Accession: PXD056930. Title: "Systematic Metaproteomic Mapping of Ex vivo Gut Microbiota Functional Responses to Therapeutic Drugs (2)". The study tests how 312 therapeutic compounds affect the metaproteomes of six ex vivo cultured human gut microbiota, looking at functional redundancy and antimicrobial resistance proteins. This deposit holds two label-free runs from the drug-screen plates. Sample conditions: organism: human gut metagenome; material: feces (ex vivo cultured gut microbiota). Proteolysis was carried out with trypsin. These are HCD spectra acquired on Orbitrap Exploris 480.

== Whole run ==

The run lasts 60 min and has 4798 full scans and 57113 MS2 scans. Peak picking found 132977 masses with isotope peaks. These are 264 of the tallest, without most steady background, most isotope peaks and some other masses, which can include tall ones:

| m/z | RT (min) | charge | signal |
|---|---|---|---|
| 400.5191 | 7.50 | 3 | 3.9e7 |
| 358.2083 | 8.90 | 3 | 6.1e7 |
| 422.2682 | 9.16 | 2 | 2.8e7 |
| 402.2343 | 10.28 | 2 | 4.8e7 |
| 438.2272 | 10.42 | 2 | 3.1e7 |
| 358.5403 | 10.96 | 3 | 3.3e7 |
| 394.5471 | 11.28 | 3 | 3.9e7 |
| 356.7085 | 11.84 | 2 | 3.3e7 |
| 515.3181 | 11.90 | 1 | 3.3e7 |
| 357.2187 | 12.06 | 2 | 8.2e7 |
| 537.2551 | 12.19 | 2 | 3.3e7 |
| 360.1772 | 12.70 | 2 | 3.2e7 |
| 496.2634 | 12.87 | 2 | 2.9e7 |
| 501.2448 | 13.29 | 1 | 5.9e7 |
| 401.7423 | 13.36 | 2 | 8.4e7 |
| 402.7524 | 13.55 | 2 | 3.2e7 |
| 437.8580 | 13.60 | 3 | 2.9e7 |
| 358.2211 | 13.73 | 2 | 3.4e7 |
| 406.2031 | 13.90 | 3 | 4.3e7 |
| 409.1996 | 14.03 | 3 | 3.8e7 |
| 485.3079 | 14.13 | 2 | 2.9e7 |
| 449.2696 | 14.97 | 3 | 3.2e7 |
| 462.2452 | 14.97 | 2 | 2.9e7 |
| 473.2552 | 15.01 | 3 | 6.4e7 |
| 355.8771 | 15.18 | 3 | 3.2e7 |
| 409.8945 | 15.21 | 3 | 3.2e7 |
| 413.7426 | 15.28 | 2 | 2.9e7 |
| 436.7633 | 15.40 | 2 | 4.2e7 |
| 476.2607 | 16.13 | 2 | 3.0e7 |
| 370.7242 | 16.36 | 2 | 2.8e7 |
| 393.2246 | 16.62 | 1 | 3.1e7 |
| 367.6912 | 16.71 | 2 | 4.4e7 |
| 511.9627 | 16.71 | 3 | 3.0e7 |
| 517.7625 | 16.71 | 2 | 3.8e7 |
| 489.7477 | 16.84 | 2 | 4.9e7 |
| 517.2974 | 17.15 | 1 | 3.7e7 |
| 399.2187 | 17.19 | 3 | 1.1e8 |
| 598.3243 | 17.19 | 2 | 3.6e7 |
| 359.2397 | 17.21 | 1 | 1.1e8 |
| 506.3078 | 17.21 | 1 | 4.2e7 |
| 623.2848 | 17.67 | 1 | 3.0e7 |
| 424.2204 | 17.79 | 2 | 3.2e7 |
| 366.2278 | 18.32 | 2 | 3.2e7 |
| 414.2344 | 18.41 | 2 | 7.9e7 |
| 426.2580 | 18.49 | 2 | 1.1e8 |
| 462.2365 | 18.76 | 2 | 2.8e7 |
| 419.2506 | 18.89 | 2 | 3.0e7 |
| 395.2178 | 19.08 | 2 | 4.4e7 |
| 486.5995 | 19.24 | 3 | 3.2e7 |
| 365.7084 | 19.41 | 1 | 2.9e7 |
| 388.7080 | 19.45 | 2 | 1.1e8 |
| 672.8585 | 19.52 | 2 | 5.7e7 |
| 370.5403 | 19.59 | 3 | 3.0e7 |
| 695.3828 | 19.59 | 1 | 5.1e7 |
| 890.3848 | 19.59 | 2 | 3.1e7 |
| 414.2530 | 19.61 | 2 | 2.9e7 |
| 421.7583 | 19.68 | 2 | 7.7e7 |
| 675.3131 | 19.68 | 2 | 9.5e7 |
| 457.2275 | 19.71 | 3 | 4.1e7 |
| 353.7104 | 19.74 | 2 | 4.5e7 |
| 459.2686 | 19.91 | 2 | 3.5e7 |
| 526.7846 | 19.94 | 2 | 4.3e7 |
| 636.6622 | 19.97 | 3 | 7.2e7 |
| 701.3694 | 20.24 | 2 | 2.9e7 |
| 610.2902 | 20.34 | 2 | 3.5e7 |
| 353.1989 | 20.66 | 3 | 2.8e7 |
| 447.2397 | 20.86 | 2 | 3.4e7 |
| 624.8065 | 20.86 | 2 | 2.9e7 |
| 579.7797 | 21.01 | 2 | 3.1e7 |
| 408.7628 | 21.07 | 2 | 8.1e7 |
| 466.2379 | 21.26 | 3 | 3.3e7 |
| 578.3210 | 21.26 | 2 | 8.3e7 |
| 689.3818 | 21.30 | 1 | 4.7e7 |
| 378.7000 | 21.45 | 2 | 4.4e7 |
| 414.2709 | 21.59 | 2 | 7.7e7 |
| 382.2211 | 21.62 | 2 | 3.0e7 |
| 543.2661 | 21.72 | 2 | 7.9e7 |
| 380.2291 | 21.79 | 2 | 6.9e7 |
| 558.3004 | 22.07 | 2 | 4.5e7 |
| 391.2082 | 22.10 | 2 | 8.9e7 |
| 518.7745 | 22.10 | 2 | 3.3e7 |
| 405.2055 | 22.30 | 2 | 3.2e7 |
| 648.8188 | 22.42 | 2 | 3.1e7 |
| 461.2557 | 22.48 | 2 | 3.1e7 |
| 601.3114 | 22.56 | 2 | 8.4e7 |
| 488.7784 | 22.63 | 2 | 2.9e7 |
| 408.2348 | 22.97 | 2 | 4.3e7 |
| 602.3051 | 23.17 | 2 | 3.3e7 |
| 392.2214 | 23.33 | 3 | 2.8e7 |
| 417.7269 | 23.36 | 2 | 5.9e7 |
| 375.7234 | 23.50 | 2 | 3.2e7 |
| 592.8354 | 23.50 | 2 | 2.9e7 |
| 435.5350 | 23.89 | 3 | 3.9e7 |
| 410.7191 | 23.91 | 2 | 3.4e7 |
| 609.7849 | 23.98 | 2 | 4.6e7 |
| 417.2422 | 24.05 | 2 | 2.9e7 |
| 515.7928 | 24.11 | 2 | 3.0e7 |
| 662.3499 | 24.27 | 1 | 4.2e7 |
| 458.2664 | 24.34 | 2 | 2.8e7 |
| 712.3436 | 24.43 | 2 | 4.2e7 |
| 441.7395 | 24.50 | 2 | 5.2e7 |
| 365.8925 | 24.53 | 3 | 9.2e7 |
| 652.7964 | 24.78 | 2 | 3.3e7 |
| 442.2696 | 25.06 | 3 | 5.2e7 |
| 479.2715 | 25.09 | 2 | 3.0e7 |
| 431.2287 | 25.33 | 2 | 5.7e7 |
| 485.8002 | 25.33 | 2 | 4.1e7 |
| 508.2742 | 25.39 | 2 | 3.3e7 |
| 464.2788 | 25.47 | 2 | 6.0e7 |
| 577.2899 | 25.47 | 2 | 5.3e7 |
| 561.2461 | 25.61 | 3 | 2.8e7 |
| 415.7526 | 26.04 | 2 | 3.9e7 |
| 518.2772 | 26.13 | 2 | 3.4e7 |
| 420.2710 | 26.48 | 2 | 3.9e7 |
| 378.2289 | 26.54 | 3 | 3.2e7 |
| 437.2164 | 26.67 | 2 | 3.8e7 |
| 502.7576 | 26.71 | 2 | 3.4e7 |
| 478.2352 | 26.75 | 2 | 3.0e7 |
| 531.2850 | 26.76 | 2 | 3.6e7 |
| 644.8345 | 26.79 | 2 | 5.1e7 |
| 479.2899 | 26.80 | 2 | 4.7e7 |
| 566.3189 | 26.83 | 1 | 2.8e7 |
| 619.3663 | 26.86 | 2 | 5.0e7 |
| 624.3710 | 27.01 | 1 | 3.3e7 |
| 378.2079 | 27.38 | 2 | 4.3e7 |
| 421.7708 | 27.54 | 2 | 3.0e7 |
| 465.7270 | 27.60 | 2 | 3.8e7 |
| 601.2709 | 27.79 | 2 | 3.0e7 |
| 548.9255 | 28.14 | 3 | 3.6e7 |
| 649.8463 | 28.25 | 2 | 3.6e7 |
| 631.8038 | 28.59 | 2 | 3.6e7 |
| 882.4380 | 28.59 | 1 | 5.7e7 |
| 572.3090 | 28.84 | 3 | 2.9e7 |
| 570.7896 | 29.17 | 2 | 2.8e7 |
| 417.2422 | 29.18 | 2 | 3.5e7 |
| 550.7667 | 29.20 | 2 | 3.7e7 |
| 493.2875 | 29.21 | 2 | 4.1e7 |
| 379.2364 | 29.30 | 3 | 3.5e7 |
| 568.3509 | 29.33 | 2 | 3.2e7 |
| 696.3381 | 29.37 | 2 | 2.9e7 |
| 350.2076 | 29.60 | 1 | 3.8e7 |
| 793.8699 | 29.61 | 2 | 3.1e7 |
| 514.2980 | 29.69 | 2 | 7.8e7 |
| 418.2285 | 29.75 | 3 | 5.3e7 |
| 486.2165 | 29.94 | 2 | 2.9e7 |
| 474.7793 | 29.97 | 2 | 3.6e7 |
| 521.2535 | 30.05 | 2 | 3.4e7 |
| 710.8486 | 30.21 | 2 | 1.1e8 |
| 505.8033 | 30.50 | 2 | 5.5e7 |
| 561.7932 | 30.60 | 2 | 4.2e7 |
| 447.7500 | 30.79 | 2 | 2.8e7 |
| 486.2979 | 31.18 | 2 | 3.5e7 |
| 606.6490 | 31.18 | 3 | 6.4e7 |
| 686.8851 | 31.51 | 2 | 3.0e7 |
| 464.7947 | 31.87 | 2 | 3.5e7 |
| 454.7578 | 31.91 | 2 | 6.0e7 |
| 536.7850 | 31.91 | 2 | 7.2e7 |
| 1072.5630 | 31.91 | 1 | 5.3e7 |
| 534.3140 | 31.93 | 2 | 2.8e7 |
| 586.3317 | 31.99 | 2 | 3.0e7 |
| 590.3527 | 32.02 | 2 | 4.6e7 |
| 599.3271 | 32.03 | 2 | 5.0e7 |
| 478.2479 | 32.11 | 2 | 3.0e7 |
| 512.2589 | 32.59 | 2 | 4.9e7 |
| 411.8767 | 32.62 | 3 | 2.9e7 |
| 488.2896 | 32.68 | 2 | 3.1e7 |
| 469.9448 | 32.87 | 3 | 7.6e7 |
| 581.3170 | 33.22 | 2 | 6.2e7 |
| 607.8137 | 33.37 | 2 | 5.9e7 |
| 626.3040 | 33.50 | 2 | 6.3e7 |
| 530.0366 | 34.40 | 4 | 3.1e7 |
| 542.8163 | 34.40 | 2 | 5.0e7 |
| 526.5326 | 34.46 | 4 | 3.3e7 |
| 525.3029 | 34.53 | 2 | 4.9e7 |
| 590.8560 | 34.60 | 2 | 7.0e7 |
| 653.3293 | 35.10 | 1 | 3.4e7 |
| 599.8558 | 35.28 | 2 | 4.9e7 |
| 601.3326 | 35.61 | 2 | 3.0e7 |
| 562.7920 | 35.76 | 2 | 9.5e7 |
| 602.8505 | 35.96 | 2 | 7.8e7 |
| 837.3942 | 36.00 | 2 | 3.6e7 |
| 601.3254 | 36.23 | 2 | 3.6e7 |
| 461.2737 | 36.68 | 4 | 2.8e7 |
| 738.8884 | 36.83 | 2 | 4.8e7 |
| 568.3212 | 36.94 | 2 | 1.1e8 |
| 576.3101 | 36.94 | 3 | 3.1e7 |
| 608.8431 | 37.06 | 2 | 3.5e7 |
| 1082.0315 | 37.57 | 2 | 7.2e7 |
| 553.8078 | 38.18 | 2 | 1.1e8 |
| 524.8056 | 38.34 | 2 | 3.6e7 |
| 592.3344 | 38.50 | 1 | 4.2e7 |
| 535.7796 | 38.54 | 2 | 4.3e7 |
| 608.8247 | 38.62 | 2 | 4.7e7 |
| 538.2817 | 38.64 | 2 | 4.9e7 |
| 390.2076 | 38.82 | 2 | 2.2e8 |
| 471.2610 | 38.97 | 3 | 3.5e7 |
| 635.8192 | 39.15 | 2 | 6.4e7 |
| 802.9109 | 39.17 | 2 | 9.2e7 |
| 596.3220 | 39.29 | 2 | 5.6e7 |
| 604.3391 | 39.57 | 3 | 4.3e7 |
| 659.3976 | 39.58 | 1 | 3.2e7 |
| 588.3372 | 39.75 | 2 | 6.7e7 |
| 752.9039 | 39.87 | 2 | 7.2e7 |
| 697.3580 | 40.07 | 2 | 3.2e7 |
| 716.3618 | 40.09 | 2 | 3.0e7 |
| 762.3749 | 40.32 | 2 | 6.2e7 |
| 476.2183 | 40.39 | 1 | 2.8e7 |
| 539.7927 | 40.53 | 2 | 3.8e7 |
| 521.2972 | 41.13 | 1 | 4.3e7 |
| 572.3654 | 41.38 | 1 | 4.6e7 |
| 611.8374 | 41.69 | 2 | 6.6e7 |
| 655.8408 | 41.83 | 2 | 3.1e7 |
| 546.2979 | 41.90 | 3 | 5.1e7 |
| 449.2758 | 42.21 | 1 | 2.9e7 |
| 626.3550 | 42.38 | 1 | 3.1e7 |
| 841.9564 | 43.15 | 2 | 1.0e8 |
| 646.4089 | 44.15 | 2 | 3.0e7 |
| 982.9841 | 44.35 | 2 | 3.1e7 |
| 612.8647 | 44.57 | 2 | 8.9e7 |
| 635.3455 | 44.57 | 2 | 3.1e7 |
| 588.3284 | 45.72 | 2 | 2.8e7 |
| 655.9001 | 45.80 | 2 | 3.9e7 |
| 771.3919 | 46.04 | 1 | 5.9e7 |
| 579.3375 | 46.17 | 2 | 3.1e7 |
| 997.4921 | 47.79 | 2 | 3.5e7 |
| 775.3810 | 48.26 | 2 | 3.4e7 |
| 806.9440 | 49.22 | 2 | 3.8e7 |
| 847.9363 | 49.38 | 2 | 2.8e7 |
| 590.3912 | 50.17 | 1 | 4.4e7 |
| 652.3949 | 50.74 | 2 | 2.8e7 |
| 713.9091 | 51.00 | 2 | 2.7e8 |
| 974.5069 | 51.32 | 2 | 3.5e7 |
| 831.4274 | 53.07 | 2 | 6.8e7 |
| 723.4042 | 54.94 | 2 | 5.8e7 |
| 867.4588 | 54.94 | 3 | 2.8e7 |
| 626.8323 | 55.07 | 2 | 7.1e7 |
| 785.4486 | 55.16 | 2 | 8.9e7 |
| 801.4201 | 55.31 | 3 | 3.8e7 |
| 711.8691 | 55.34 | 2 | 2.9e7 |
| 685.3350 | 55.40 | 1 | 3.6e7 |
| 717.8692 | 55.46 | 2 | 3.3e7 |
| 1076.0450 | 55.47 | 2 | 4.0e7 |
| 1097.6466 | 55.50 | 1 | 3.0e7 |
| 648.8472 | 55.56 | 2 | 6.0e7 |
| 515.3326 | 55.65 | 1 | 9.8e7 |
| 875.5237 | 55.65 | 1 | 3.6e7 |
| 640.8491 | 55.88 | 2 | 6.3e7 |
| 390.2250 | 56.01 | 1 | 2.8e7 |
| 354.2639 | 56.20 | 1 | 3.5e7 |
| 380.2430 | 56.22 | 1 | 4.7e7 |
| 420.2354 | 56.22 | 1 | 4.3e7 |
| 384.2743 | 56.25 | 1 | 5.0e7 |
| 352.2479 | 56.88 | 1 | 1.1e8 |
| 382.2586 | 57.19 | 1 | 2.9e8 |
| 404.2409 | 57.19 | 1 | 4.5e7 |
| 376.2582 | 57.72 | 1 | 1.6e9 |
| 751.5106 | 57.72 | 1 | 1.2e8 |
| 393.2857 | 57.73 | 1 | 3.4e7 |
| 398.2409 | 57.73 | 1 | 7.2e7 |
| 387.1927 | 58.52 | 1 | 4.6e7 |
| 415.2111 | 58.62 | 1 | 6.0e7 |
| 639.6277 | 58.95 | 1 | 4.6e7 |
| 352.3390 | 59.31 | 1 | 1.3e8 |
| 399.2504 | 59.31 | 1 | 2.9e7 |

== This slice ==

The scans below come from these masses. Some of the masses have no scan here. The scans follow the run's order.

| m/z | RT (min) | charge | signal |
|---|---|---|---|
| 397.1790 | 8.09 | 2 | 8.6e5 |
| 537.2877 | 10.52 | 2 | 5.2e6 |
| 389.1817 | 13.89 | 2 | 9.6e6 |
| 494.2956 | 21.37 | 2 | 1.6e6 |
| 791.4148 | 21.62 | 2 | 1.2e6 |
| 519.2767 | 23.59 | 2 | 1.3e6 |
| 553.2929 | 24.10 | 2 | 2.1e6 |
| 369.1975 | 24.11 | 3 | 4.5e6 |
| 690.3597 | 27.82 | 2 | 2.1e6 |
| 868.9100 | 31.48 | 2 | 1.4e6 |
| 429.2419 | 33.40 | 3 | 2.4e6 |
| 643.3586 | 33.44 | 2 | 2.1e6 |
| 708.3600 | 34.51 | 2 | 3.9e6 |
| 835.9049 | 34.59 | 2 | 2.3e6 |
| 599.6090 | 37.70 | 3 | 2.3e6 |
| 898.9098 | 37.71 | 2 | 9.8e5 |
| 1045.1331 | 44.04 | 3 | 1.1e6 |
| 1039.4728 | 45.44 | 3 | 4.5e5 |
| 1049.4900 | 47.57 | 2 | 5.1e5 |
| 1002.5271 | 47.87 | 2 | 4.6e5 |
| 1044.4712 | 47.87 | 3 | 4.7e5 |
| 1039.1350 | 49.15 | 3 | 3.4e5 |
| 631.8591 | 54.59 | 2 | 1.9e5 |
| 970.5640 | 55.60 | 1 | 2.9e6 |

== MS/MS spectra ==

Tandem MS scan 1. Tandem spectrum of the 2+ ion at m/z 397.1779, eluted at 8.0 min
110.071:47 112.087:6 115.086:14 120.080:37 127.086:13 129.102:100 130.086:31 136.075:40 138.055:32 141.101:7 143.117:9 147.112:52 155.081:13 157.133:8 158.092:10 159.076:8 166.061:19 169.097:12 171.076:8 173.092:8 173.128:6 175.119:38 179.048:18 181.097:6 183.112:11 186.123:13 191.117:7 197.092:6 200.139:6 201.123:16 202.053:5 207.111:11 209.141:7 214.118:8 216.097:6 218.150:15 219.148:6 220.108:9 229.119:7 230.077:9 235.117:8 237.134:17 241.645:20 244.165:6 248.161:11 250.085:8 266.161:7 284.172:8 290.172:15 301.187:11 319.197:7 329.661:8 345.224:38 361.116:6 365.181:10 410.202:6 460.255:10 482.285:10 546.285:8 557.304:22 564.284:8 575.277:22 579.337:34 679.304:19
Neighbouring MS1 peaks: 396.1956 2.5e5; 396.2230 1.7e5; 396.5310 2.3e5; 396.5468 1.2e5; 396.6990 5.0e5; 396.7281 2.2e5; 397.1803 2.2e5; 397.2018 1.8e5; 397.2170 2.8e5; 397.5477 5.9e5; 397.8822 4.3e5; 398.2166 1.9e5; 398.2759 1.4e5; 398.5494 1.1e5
Peak identities: 175.119 = y1 +R; 345.224 = y3 +GL; 460.255 = y4 +D; 575.277 = y5 +D; 158.092 = y1-NH3; 155.081 = b2-CH4SO; 365.181 = prec-CH4SO++; 112.087 = immonium R-NH3
Top candidate: AM[Oxidation]DDGLR, 80%

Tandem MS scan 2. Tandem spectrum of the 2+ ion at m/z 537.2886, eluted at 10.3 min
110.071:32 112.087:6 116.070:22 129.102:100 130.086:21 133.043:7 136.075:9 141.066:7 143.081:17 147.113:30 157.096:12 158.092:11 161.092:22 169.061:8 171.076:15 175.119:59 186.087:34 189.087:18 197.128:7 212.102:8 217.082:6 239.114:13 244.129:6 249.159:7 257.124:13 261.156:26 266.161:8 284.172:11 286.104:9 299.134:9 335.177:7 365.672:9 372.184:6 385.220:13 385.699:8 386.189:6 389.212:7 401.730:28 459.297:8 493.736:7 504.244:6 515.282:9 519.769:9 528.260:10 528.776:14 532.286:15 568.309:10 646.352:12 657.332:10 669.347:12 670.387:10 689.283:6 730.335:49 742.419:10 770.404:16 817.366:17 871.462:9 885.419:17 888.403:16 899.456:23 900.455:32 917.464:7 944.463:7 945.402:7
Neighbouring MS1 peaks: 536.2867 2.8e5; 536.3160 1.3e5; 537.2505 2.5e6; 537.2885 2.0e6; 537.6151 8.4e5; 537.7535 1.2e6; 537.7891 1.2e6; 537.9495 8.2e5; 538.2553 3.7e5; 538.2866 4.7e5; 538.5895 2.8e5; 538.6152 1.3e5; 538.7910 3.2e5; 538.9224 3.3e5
Peak identities: 175.119 = y1 +R; 646.352 = y5; 401.730 = y6++ +R; 157.096 = b2 +GV; 657.332 = b6; 770.404 = b7 +I; 899.456 = b8 +E; 158.092 = y1-NH3; 900.455 = y7-NH3; 129.102 = a2; 244.129 = a3; 742.419 = a7; 871.462 = a8; 528.776 = prec-NH3++; 112.087 = immonium R-NH3
Top candidate: GVDRTQIER, 99%

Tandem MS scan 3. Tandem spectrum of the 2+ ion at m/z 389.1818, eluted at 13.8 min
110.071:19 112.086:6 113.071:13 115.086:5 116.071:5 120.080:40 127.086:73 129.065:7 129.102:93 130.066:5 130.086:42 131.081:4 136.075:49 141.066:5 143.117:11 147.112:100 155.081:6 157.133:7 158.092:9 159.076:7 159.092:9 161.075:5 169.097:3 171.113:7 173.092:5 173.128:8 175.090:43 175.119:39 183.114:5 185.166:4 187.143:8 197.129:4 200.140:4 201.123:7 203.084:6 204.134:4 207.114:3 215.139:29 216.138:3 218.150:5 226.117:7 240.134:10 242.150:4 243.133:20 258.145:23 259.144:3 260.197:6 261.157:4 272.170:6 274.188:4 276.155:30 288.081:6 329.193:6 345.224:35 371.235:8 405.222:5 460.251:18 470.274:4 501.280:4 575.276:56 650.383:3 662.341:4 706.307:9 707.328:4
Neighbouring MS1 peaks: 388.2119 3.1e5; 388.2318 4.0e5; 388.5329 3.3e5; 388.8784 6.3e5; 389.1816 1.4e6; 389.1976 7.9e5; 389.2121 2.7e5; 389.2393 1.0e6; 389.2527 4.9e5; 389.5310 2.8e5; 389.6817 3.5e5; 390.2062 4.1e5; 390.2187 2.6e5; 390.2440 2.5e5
Peak identities: 175.119 = y1 +R; 345.224 = y3 +GL; 460.251 = y4 +D; 575.276 = y5 +D; 203.084 = b2 +AM; 158.092 = y1-NH3; 175.090 = a2; 288.081 = internal-DDG; 112.086 = immonium R-NH3
Top candidate: AMDDGLR, 80%

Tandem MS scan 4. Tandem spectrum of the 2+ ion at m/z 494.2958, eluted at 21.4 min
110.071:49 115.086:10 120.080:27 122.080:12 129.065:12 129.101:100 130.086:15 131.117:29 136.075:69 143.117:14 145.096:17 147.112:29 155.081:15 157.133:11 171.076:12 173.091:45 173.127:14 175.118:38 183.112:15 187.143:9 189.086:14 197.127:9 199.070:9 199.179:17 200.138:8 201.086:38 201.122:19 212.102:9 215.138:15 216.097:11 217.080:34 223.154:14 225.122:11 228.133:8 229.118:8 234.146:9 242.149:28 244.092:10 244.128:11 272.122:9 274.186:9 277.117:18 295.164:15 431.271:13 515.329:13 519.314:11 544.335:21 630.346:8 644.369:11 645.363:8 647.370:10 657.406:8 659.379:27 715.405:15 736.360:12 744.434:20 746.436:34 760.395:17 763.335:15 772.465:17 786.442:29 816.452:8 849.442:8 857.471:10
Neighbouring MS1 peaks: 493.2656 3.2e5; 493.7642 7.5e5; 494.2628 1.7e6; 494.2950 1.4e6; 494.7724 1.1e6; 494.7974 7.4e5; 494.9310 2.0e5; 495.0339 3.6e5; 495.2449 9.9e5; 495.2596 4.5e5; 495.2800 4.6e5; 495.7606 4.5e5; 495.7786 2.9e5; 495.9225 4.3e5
Peak identities: 147.112 = y1 +K; 234.146 = y2 +S; 519.314 = y5 +TAL; 647.370 = y6 +Q; 746.436 = y7 +V; 242.149 = b2 +LQ; 129.101 = y1-H2O; 130.086 = y1-NH3; 201.122 = y4-NH3++; 630.346 = y6-NH3; 857.471 = y8-NH3; 225.122 = b2-NH3
Top candidate: LQVQTALSK, 99%

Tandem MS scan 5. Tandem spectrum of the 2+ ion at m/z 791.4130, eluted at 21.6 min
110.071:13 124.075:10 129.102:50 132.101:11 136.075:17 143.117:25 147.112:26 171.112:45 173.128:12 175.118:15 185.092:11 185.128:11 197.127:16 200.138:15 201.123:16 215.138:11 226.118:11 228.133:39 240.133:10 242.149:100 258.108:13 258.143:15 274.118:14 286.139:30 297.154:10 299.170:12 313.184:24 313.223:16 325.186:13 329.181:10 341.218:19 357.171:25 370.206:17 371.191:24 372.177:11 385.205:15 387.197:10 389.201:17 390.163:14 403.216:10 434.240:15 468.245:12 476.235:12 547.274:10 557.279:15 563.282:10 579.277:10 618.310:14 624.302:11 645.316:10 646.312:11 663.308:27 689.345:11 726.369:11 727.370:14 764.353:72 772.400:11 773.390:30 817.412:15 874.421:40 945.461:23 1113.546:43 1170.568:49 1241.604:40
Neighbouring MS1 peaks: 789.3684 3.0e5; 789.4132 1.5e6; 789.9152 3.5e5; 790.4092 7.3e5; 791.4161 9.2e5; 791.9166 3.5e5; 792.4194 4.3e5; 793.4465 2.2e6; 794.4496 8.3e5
Peak identities: 147.112 = y1 +K; 476.235 = y4 +AEE; 547.274 = y5 +A; 618.310 = y6 +A; 689.345 = y7 +A; 817.412 = y9 +GA; 874.421 = y10 +G; 945.461 = y11 +A; 1113.546 = y13 +PA; 557.279 = y13++; 1170.568 = y14 +G; 1241.604 = y15 +A; 171.112 = b2 +AV; 242.149 = b3 +A; 341.218 = b4 +V; 129.102 = y1-H2O; 258.143 = y2-H2O; 143.117 = a2; 313.223 = a4; 226.118 = internal-AGP; 228.133 = internal-VAG; 240.133 = internal-PAA; 297.154 = internal-AGPA; 299.170 = internal-AVAG; 325.186 = internal-VAGP
Top candidate: AVAVAGPAAGGAAAAAEEK, 99%

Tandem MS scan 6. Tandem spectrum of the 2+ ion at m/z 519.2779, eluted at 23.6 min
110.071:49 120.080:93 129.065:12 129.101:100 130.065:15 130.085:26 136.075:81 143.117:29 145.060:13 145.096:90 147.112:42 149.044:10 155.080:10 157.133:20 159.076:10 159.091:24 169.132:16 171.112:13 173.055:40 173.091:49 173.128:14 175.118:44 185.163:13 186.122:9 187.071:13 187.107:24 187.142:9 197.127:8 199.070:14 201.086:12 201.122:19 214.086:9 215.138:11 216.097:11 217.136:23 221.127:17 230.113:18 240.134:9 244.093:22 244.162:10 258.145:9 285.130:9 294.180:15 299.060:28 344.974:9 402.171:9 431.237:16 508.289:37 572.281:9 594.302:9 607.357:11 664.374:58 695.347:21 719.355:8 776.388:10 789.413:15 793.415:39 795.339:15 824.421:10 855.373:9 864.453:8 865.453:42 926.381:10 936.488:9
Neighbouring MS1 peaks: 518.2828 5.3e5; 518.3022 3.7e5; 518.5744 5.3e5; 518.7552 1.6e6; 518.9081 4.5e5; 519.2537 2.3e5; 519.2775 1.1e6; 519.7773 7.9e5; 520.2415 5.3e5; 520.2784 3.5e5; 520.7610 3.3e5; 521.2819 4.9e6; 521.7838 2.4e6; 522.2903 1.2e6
Peak identities: 147.112 = y1 +K; 294.180 = y2 +F; 431.237 = y3 +H; 594.302 = y4 +Y; 695.347 = y5 +T; 865.453 = y7 +GL; 936.488 = y8 +A; 173.091 = b2 +TA; 230.113 = b3 +G; 129.101 = y1-H2O; 130.085 = y1-NH3; 155.080 = b2-H2O; 145.096 = a2; 110.071 = immonium H; 120.080 = immonium F; 136.075 = immonium Y
Top candidate: TAGLTYHFK, 99%

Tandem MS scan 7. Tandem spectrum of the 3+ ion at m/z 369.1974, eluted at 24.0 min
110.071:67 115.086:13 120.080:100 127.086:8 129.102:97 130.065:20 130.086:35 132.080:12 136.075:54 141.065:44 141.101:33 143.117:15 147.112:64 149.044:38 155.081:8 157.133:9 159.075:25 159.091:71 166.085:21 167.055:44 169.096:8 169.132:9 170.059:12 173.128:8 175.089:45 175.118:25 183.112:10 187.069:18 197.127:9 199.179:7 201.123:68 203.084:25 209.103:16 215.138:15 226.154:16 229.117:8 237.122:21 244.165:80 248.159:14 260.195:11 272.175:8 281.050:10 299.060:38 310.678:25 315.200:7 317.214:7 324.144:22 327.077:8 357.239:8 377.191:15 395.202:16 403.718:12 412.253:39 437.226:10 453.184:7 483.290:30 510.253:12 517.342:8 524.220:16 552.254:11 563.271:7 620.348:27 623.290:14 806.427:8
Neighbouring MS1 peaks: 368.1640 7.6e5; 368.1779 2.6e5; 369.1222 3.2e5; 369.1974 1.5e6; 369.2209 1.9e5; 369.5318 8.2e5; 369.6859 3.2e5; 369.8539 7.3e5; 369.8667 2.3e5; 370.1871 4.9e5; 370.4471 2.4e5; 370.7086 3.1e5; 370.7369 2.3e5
Peak identities: 147.112 = y1 +K; 244.165 = y2 +P; 315.200 = y3 +A; 412.253 = y4 +P; 483.290 = y5 +A; 620.348 = y6 +H; 310.678 = y6++; 806.427 = y7 +W; 403.718 = y7++; 187.069 = b2 +AD; 623.290 = b5 +LWH; 129.102 = y1-H2O; 130.086 = y1-NH3; 226.154 = y2-H2O; 395.202 = y7-NH3++; 159.075 = a2; 377.191 = internal-HAPA; 437.226 = internal-LWH; 552.254 = internal-DLWH; 110.071 = immonium H; 159.091 = immonium W
Top candidate: ADLWHAPAPK, 99%

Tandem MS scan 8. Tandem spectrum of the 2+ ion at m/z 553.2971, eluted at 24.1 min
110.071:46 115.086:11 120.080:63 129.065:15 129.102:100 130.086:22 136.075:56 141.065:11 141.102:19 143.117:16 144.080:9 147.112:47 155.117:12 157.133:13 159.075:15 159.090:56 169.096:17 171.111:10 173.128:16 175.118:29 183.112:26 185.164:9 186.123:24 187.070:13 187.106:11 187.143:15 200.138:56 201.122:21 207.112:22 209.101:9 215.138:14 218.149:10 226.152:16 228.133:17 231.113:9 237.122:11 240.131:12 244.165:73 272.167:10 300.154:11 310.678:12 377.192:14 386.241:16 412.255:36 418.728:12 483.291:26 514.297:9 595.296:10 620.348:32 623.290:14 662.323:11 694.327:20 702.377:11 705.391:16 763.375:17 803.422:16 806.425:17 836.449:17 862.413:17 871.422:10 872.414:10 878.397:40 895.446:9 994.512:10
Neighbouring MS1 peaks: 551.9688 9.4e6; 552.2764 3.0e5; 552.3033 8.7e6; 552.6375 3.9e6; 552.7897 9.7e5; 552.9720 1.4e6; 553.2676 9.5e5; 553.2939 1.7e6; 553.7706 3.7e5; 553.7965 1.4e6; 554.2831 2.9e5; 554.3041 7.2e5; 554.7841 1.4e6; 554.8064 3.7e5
Same neutral mass as scan 7, in a different charge state and at about the same time. The peaks in common include scan 7's b5, y1, y2, y4, y5, y6, y6++ and y7.
Peak identities: 147.112 = y1 +K; 244.165 = y2 +P; 412.255 = y4 +PA; 483.291 = y5 +A; 620.348 = y6 +H; 310.678 = y6++; 806.425 = y7 +W; 187.070 = b2 +AD; 300.154 = b3 +L; 623.290 = b5 +WH; 694.327 = b6 +A; 862.413 = b8 +PA; 129.102 = y1-H2O; 130.086 = y1-NH3; 226.152 = y2-H2O; 159.075 = a2; 595.296 = a5; 240.131 = internal-APA; 377.192 = internal-HAPA; 110.071 = immonium H; 159.090 = immonium W
Top candidate: ADLWHAPAPK, 90%

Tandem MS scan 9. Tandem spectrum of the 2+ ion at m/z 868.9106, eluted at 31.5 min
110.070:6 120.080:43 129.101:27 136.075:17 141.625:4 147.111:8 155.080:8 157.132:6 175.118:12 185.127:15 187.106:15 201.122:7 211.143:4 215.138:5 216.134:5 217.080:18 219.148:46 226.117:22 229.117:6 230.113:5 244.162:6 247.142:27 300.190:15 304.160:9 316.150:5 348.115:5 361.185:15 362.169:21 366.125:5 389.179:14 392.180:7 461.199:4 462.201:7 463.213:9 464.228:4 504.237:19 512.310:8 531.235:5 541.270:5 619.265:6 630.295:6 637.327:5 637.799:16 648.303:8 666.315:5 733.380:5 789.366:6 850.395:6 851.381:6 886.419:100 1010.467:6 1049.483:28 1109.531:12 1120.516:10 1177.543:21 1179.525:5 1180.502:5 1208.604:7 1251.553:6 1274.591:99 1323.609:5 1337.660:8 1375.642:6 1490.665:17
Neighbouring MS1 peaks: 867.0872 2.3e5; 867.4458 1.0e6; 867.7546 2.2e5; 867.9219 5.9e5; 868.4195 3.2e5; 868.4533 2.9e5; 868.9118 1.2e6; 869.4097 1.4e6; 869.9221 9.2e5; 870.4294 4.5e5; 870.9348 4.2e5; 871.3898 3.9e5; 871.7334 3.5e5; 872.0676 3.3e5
Peak identities: 175.118 = y1 +R; 304.160 = y2 +E; 504.237 = y4 +AE; 619.265 = y5 +D; 789.366 = y7 +GI; 886.419 = y8 +P; 1049.483 = y9 +Y; 1120.516 = y10 +A; 1177.543 = y11 +G; 1274.591 = y12 +P; 637.799 = y12++; 1375.642 = y13 +T; 1490.665 = y14 +D; 247.142 = b2 +FV; 362.169 = b3 +D; 463.213 = b4 +T; 851.381 = b8; 219.148 = a2; 155.080 = internal-PG; 201.122 = internal-ID-CO; 217.080 = internal-DT; 226.117 = internal-PGA; 229.117 = internal-ID; 316.150 = internal-VDT; 389.179 = internal-PGAY; 120.080 = immonium F; 136.075 = immonium Y
Top candidate: FVDTPGAYPGIDAEER, 99%

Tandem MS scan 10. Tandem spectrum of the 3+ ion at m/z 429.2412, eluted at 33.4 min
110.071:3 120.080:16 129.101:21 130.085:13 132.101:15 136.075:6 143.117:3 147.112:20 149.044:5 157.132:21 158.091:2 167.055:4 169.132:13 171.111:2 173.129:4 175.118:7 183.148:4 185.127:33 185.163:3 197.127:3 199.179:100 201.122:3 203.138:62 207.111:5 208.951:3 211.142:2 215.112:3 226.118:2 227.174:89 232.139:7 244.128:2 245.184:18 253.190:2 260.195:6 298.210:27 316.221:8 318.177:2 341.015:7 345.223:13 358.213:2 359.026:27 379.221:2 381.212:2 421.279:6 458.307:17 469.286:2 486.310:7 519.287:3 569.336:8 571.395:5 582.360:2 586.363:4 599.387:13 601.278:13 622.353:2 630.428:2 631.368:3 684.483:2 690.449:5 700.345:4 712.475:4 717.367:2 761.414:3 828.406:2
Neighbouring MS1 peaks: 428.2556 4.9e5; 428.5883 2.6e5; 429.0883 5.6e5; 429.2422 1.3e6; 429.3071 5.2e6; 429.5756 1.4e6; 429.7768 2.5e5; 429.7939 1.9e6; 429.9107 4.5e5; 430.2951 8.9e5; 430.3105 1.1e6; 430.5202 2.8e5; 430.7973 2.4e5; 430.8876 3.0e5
Peak identities: 175.118 = y1 +R; 232.139 = y2 +G; 345.223 = y3 +L; 458.307 = y4 +L; 586.363 = y5 +Q; 244.128 = b2 +KD; 601.278 = b5 +ELD; 700.345 = b6 +V; 828.406 = b7 +Q; 158.091 = y1-NH3; 215.112 = y2-NH3; 569.336 = y5-NH3; 226.118 = b2-H2O
Top candidate: KDELDVQLLGR, 90%

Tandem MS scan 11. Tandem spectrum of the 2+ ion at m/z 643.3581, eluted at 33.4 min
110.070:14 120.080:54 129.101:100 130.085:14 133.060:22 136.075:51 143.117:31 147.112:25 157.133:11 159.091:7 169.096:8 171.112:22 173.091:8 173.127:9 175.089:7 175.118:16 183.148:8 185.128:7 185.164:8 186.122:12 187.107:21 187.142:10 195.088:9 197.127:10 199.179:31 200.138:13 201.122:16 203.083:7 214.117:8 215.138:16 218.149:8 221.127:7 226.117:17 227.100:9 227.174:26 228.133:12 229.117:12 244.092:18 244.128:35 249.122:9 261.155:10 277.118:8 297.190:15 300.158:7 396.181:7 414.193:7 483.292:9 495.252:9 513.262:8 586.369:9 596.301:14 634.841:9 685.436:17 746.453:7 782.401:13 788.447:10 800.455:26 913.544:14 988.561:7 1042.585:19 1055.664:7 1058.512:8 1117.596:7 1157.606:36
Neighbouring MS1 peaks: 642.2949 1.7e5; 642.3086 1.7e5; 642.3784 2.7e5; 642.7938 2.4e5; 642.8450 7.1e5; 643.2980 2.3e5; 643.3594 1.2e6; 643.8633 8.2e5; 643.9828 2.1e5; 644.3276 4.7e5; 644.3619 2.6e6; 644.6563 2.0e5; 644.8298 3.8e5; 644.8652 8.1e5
Same neutral mass as scan 10, at another charge and at about the same time. Recurring here: scan 10's b2, y1 and y5.
Peak identities: 175.118 = y1 +R; 586.369 = y5; 685.436 = y6 +V; 800.455 = y7 +D; 913.544 = y8 +L; 1042.585 = y9 +E; 1157.606 = y10 +D; 244.128 = b2 +KD; 226.117 = b2-H2O; 227.100 = b2-NH3; 634.841 = prec-NH3++
Top candidate: KDELDVQLLGR, 99%

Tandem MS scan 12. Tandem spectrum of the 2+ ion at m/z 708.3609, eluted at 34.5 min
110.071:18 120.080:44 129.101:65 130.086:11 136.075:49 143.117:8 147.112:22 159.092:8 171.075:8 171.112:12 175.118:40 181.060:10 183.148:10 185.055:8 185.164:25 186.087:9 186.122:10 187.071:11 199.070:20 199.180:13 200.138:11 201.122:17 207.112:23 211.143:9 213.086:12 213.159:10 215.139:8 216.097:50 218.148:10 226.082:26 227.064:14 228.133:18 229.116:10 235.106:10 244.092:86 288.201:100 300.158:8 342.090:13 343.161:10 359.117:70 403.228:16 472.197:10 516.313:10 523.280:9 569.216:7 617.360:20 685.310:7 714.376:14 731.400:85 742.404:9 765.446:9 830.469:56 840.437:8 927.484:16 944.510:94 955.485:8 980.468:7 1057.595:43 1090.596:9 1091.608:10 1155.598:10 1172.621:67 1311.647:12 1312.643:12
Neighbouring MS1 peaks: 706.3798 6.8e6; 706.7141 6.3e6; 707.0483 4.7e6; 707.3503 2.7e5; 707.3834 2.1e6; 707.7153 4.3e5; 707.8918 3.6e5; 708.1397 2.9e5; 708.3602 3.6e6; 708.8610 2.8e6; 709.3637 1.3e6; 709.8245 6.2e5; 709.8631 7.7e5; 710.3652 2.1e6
Peak identities: 147.112 = y1 +K; 731.400 = y6; 830.469 = y7 +V; 944.510 = y9 +GG; 228.133 = b2 +NI; 343.161 = b3 +D; 472.197 = b4 +Q[Deamidated]; 685.310 = b7 +GGV; 129.101 = y1-H2O; 130.086 = y1-NH3; 714.376 = y6-NH3; 927.484 = y9-NH3; 569.216 = b6-NH3; 200.138 = a2; 244.092 = internal-Q[Deamidated]GG; 359.117 = internal-DQ[Deamidated]GG
Top candidate: NIDQ[Deamidated]GGVRIEGEK, 50% or N[Deamidated]IDQGGVRIEGEK, 40%
Positional isomers that this scan does not fully resolve.

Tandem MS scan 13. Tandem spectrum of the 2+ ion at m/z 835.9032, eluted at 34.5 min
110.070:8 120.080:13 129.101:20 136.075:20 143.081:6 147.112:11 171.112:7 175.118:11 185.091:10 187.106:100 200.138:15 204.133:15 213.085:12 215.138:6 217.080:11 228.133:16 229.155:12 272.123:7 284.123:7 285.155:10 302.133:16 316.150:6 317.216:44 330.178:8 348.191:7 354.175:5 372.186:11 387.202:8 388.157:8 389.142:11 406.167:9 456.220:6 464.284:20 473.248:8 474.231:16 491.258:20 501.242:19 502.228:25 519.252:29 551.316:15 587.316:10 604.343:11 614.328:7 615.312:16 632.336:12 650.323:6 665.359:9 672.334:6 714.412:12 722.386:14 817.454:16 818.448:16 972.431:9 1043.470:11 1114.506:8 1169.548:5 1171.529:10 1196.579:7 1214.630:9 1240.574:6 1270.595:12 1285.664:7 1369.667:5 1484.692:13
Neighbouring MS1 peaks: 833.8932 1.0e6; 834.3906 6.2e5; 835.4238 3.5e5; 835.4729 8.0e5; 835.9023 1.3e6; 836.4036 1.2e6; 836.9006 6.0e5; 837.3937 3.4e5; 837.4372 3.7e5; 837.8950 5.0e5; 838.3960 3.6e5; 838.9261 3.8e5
Peak identities: 187.106 = y2 +PA; 302.133 = y3 +D; 217.080 = b2 +TD; 316.150 = b3 +V; 972.431 = b8; 1043.470 = b9 +A; 1114.506 = b10 +A; 1171.529 = b11 +G; 1270.595 = b12 +V; 1369.667 = b13 +V; 1484.692 = b14 +D; 284.123 = y3-H2O; 228.133 = internal-AGV; 110.070 = immonium H; 136.075 = immonium Y
Top candidate: TDVYENLHAAGVVDPA, 99%

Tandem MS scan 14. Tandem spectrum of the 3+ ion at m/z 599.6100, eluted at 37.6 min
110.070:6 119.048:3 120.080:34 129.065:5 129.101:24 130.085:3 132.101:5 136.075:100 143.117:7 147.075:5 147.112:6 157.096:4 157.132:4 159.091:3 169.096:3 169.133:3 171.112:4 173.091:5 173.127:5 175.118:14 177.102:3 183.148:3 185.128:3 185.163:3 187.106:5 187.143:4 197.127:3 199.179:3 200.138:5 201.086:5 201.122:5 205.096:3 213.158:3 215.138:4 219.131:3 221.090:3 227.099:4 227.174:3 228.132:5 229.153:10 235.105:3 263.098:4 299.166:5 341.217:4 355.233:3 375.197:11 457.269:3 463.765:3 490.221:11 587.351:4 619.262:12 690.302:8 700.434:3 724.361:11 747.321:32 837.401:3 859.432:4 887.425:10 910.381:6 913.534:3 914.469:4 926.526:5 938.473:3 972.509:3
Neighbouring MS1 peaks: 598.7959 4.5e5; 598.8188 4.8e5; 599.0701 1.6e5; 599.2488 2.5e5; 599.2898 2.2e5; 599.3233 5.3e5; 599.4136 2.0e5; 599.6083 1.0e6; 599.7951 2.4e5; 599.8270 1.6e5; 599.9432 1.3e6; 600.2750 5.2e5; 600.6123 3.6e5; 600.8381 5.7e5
Peak identities: 175.118 = y1 +R; 375.197 = y3 +AE; 490.221 = y4 +D; 619.262 = y5 +E; 690.302 = y6 +A; 747.321 = y7 +G; 910.381 = y8 +Y; 724.361 = b6; 887.425 = b7 +Y; 859.432 = a7; 129.065 = internal-GA; 143.117 = internal-GL-CO; 171.112 = internal-GL; 173.091 = internal-AE-CO; 201.086 = internal-AE; 221.090 = internal-YG; 235.105 = internal-FD-CO; 263.098 = internal-FD; 120.080 = immonium F; 136.075 = immonium Y
Top candidate: KYGLFDYYGAEDAER, 99%

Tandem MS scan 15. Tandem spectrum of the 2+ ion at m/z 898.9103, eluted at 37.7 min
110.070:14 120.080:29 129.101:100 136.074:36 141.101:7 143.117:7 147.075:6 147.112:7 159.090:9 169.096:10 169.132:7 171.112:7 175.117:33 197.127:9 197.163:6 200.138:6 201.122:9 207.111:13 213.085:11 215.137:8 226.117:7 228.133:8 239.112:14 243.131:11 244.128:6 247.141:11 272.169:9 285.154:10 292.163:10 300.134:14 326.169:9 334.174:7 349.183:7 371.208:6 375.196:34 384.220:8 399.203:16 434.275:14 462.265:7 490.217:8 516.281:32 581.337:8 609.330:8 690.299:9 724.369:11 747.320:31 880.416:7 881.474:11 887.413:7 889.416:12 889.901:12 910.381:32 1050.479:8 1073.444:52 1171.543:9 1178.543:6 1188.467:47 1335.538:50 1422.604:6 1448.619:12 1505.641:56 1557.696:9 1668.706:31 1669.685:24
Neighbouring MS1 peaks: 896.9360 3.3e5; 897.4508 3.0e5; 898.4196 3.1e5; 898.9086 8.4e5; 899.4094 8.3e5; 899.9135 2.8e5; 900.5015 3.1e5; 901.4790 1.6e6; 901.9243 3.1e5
Same neutral mass as scan 14, in a different charge state and at about the same time. Recurring here: scan 14's b6, b7, y1, y3, y4, y6, y7 and y8.
Peak identities: 175.117 = y1 +R; 375.196 = y3 +AE; 490.217 = y4 +D; 690.299 = y6 +AE; 747.320 = y7 +G; 910.381 = y8 +Y; 1073.444 = y9 +Y; 1188.467 = y10 +D; 1335.538 = y11 +F; 1448.619 = y12 +L; 1505.641 = y13 +G; 1668.706 = y14 +Y; 292.163 = b2 +KY; 349.183 = b3 +G; 462.265 = b4 +L; 609.330 = b5 +F; 724.369 = b6 +D; 887.413 = b7 +Y; 1050.479 = b8 +Y; 1178.543 = b10 +GA; 1422.604 = b12 +ED; 434.275 = a4; 581.337 = a5; 889.901 = prec-H2O++; 143.117 = internal-GL-CO; 171.112 = internal-GL; 334.174 = internal-YGL; 120.080 = immonium F; 136.074 = immonium Y
Top candidate: KYGLFDYYGAEDAER, 99%

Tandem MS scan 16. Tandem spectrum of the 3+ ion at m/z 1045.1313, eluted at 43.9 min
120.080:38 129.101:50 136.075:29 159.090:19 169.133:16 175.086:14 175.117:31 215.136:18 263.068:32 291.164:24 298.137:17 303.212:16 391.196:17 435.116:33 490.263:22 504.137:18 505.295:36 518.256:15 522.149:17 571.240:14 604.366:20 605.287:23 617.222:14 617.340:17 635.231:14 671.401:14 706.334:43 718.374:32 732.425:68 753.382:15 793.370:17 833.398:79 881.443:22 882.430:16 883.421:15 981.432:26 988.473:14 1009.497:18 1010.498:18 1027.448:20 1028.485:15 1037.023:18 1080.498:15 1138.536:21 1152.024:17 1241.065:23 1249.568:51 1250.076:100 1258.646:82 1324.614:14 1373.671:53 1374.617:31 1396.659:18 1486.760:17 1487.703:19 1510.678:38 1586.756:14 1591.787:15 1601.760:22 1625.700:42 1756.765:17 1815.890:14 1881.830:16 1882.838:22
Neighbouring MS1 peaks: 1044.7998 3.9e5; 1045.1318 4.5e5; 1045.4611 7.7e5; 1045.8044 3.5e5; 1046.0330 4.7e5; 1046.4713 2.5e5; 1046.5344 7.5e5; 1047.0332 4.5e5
Peak identities: 175.117 = y1 +R; 303.212 = y2 +K; 753.382 = y6; 881.443 = y8 +GA; 1009.497 = y9 +Q; 1138.536 = y10 +E; 1324.614 = y11 +W; 1510.678 = y13 +GE; 1625.700 = y14 +N[Deamidated]; 1881.830 = y17 +ANA; 1249.568 = y23++; 263.068 = b2 +M[Oxidation]D; 435.116 = b4 +GD; 522.149 = b5 +S; 635.231 = b6 +L; 1241.065 = y23-NH3++; 504.137 = b5-H2O; 617.222 = b6-H2O; 518.256 = internal-PVSSF; 120.080 = immonium F; 136.075 = immonium Y; 159.090 = immonium W; 1010.498 = y9 iso1; 1250.076 = y23++ iso1; 1882.838 = y17 iso1
Top candidate: M[Oxidation]DGDSLPVSSFVANAN[Deamidated]GEWEQGASAYEKR selected as M+1, 90%

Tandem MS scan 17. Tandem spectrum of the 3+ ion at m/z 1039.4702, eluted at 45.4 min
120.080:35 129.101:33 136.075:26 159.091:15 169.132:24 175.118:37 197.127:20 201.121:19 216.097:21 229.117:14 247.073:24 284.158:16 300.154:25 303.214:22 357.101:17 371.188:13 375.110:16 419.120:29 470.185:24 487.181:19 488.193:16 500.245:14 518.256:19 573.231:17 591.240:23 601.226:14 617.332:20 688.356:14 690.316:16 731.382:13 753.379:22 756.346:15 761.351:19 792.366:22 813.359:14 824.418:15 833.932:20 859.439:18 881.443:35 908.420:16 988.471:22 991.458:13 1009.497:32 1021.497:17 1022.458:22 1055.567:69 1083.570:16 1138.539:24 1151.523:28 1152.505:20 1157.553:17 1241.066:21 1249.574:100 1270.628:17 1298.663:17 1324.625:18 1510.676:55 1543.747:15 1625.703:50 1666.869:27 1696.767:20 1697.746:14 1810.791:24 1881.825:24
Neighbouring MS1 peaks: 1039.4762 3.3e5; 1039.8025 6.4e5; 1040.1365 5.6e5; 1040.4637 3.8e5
Peak identities: 175.118 = y1 +R; 303.214 = y2 +K; 753.379 = y6; 824.418 = y7 +A; 881.443 = y8 +G; 1009.497 = y9 +Q; 1138.539 = y10 +E; 1324.625 = y11 +W; 1510.676 = y13 +GE; 1625.703 = y14 +N[Deamidated]; 813.359 = y14++; 1696.767 = y15 +A; 1810.791 = y16 +N; 1881.825 = y17 +A; 1151.523 = y21++; 1249.574 = y23++ +PV; 247.073 = b2 +MD; 419.120 = b4 +GD; 1241.066 = y23-NH3++; 601.226 = b6-H2O; 169.132 = internal-PV-CO; 197.127 = internal-PV; 201.121 = internal-SL; 216.097 = internal-GAS; 284.158 = internal-PVS; 371.188 = internal-PVSS; 375.110 = internal-DGDS; 518.256 = internal-PVSSF; 573.231 = internal-EWEQ; 120.080 = immonium F; 136.075 = immonium Y; 159.091 = immonium W
Top candidate: MDGDSLPVSSFVANAN[Deamidated]GEWEQGASAYEKR, 99%

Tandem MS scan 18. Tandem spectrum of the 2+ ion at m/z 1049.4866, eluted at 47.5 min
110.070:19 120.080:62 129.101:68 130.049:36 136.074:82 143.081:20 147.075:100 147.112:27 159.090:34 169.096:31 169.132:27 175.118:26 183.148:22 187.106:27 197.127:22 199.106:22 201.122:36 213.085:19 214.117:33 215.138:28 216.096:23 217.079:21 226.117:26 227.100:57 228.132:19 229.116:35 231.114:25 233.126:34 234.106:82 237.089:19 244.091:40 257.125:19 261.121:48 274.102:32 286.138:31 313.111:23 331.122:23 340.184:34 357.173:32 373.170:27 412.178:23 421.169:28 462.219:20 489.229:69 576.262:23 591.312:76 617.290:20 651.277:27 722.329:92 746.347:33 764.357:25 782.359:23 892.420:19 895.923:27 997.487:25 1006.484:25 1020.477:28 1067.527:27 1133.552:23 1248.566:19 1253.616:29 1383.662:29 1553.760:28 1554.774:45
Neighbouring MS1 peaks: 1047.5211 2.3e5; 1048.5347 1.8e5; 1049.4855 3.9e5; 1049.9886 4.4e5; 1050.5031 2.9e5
Peak identities: 147.075 = y1 +Q; 234.106 = y2 +S; 462.219 = y4 +LD; 722.329 = y6 +PY; 231.114 = b2 +MV; 651.277 = b6; 764.357 = b7 +I; 892.420 = b8 +Q; 1020.477 = b9 +Q; 1133.552 = b10 +I; 1248.566 = b11 +D; 130.049 = y1-NH3; 216.096 = y2-H2O; 217.079 = y2-NH3; 331.122 = y3-H2O; 746.347 = b7-H2O; 274.102 = internal-TGD; 286.138 = internal-GDI; 357.173 = internal-DIQ; 421.169 = internal-FTGD; 489.229 = internal-PYLD; 576.262 = internal-PYLDS; 120.080 = immonium F; 136.074 = immonium Y
Top candidate: MVFTGDIQQIDQPYLDSQ, 99%

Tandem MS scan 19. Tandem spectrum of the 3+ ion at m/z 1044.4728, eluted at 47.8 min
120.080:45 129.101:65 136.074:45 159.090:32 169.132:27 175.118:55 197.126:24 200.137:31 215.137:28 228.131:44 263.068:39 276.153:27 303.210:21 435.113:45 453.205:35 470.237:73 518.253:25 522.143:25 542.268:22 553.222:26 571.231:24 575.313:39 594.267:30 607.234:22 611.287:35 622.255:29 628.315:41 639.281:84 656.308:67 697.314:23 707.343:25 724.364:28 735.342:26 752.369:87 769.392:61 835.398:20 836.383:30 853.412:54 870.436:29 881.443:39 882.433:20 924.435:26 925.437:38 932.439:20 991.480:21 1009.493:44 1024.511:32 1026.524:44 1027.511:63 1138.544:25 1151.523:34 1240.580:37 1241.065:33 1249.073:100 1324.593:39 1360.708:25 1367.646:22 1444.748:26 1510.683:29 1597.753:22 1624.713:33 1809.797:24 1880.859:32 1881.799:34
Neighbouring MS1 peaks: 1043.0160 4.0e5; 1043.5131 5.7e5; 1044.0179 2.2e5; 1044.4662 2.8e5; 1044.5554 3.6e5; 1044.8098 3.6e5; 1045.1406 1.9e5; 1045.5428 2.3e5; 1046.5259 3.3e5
Compared with scan 17, the neutral mass is about 15.01 Da heavier. The peaks in common include scan 17's y1, y2, y8, y9, y10 and y13.
Peak identities: 175.118 = y1 +R; 303.210 = y2 +K; 881.443 = y8; 1009.493 = y9 +Q; 1138.544 = y10 +E; 1324.593 = y11 +W; 1510.683 = y13 +GE; 1624.713 = y14 +N; 1809.797 = y16 +NA; 1880.859 = y17 +A; 1249.073 = y23++; 263.068 = b2 +M[Oxidation]D; 435.113 = b4 +GD; 522.143 = b5 +S; 991.480 = y9-H2O; 1240.580 = y23-NH3++; 571.231 = b6-CH4SO; 518.253 = internal-PVSSF; 120.080 = immonium F; 136.074 = immonium Y; 159.090 = immonium W
Top candidate: M[Oxidation]DGDSLPVSSFVANANGEWEQGASAYEKR, 90%

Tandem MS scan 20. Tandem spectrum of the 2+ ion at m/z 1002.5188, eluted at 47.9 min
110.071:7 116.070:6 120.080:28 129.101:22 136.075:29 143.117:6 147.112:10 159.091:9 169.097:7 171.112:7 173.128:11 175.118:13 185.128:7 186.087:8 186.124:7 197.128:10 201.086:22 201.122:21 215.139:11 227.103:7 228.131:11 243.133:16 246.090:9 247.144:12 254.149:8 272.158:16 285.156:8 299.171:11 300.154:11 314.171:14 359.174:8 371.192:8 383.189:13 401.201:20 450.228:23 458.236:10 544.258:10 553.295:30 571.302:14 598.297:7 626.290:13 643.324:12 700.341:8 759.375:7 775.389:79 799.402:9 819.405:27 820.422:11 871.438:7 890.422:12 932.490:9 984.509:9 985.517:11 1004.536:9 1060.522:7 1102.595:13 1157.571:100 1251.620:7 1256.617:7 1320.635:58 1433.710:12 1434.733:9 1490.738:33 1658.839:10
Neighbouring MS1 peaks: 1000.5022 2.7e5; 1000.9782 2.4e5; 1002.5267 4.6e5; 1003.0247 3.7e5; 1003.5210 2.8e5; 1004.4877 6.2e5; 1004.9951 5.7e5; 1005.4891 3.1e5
Peak identities: 175.118 = y1 +R; 450.228 = y4 +STS; 775.389 = y7 +PLD; 890.422 = y8 +D; 1060.522 = y10 +AV; 1157.571 = y11 +P; 1320.635 = y12 +Y; 1433.710 = y13 +I; 1490.738 = y14 +G; 243.133 = b2 +Q[Deamidated]I; 314.171 = b3 +A; 401.201 = b4 +S; 571.302 = b6 +LG; 383.189 = b4-H2O; 553.295 = b6-H2O; 215.139 = a2; 143.117 = internal-LG-CO; 169.097 = internal-PA; 171.112 = internal-LG; 173.128 = internal-SL-CO; 185.128 = internal-IA; 201.122 = internal-SL; 254.149 = internal-IAS-H2O; 272.158 = internal-IAS; 136.075 = immonium Y
Top candidate: Q[Deamidated]IASLGIYPAVDPLDSTSR, 99%

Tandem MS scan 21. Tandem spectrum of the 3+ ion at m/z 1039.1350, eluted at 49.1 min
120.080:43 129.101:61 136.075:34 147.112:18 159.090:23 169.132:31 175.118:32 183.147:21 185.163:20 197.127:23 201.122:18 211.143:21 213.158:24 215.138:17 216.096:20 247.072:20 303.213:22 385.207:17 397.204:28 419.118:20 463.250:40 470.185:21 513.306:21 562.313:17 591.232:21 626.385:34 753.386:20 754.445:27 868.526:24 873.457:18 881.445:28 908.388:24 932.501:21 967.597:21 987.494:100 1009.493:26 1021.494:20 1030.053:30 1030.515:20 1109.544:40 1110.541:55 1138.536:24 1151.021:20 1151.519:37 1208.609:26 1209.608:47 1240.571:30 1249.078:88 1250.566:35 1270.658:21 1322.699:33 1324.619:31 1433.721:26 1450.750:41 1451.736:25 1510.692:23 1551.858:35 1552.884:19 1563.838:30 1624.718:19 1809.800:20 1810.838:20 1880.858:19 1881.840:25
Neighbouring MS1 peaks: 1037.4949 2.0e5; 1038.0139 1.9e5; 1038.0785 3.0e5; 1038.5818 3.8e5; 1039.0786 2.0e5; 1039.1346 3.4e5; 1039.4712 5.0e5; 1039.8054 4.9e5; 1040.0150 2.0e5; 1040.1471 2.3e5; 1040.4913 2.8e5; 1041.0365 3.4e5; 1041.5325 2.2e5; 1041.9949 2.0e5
Against scan 17, the neutral mass is about 1.01 Da lighter. Recurring here: scan 17's y1, y2, y6, y8, y9, y10, y11 and y13. Shifted by that mass, divided by the ion's charge: scan 17's y14 to 1624.718, y16 to 1809.800, y17 to 1880.858, y21++ to 1151.021, y23++ to 1249.078.
Peak identities: 175.118 = y1 +R; 303.213 = y2 +K; 753.386 = y6; 881.445 = y8 +GA; 1009.493 = y9 +Q; 1138.536 = y10 +E; 1324.619 = y11 +W; 1510.692 = y13 +GE; 1624.718 = y14 +N; 1809.800 = y16 +NA; 1880.858 = y17 +A; 1151.021 = y21++; 1249.078 = y23++ +PV; 247.072 = b2 +MD; 419.118 = b4 +GD; 1240.571 = y23-NH3++; 216.096 = internal-GAS; 120.080 = immonium F; 136.075 = immonium Y; 159.090 = immonium W; 1151.519 = y21++ iso1
Top candidate: MDGDSLPVSSFVANANGEWEQGASAYEKR, 99%
Probably mixed in: VLGDKIQLVGDDLFVTNTK, 2+, precursor 1038.08. Ions: 147.112 = y1; 213.158 = b2; 385.207 = b4; 463.250 = y4; 562.313 = y5; 626.385 = b6; 754.445 = b7; 1109.544 = y10; 1208.609 = y11

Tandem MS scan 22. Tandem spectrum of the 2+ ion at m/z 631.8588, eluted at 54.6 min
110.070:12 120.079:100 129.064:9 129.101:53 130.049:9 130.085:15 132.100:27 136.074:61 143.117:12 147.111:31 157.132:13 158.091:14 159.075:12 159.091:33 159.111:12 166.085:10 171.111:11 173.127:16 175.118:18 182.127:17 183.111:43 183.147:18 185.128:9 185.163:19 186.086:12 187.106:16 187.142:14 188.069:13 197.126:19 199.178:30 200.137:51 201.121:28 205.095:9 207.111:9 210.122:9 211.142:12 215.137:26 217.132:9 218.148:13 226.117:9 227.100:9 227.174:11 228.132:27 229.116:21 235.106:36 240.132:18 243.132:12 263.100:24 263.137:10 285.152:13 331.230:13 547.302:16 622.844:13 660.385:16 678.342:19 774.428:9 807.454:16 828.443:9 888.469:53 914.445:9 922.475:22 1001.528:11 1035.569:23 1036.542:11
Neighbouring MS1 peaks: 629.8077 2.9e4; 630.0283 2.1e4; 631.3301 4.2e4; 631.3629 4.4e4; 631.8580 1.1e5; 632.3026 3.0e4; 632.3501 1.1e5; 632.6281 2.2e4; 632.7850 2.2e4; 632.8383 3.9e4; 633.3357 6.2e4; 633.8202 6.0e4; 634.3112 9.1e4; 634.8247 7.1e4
Peak identities: 147.111 = y1 +K; 218.148 = y2 +A; 331.230 = y3 +L; 547.302 = y5 +TD; 660.385 = y6 +L; 807.454 = y7 +F; 922.475 = y8 +D; 1035.569 = y9 +L; 228.132 = b2 +QV; 129.101 = y1-H2O; 130.085 = y1-NH3; 201.121 = y2-NH3; 210.122 = b2-H2O; 914.445 = b8-H2O; 200.137 = a2; 622.844 = prec-H2O++; 120.079 = immonium F
Top candidate: QVLDFLTDLAK, 90%

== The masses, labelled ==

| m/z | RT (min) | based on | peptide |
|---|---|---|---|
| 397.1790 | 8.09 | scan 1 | AM[Oxidation]DDGLR (uncertain) |
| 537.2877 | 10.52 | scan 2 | GVDRTQIER |
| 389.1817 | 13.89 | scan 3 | AMDDGLR (uncertain) |
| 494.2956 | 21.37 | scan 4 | LQVQTALSK |
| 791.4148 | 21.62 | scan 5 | AVAVAGPAAGGAAAAAEEK |
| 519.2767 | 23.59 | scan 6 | TAGLTYHFK |
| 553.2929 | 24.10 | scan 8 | ADLWHAPAPK |
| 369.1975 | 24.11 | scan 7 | ADLWHAPAPK |
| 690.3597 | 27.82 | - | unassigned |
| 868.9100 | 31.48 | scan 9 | FVDTPGAYPGIDAEER |
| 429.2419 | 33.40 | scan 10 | KDELDVQLLGR |
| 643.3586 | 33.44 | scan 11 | KDELDVQLLGR |
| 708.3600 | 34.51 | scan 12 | NIDQ[Deamidated]GGVRIEGEK (site uncertain) |
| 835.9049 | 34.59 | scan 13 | TDVYENLHAAGVVDPA |
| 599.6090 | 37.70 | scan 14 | KYGLFDYYGAEDAER |
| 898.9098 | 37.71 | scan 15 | KYGLFDYYGAEDAER |
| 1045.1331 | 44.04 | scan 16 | M[Oxidation]DGDSLPVSSFVANAN[Deamidated]GEWEQGASAYEKR selected as M+1 |
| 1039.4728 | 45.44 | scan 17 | MDGDSLPVSSFVANAN[Deamidated]GEWEQGASAYEKR |
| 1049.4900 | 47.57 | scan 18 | MVFTGDIQQIDQPYLDSQ |
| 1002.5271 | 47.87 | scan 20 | Q[Deamidated]IASLGIYPAVDPLDSTSR |
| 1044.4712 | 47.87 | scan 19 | M[Oxidation]DGDSLPVSSFVANANGEWEQGASAYEKR |
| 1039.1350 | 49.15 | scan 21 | MDGDSLPVSSFVANANGEWEQGASAYEKR |
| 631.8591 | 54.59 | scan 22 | QVLDFLTDLAK |
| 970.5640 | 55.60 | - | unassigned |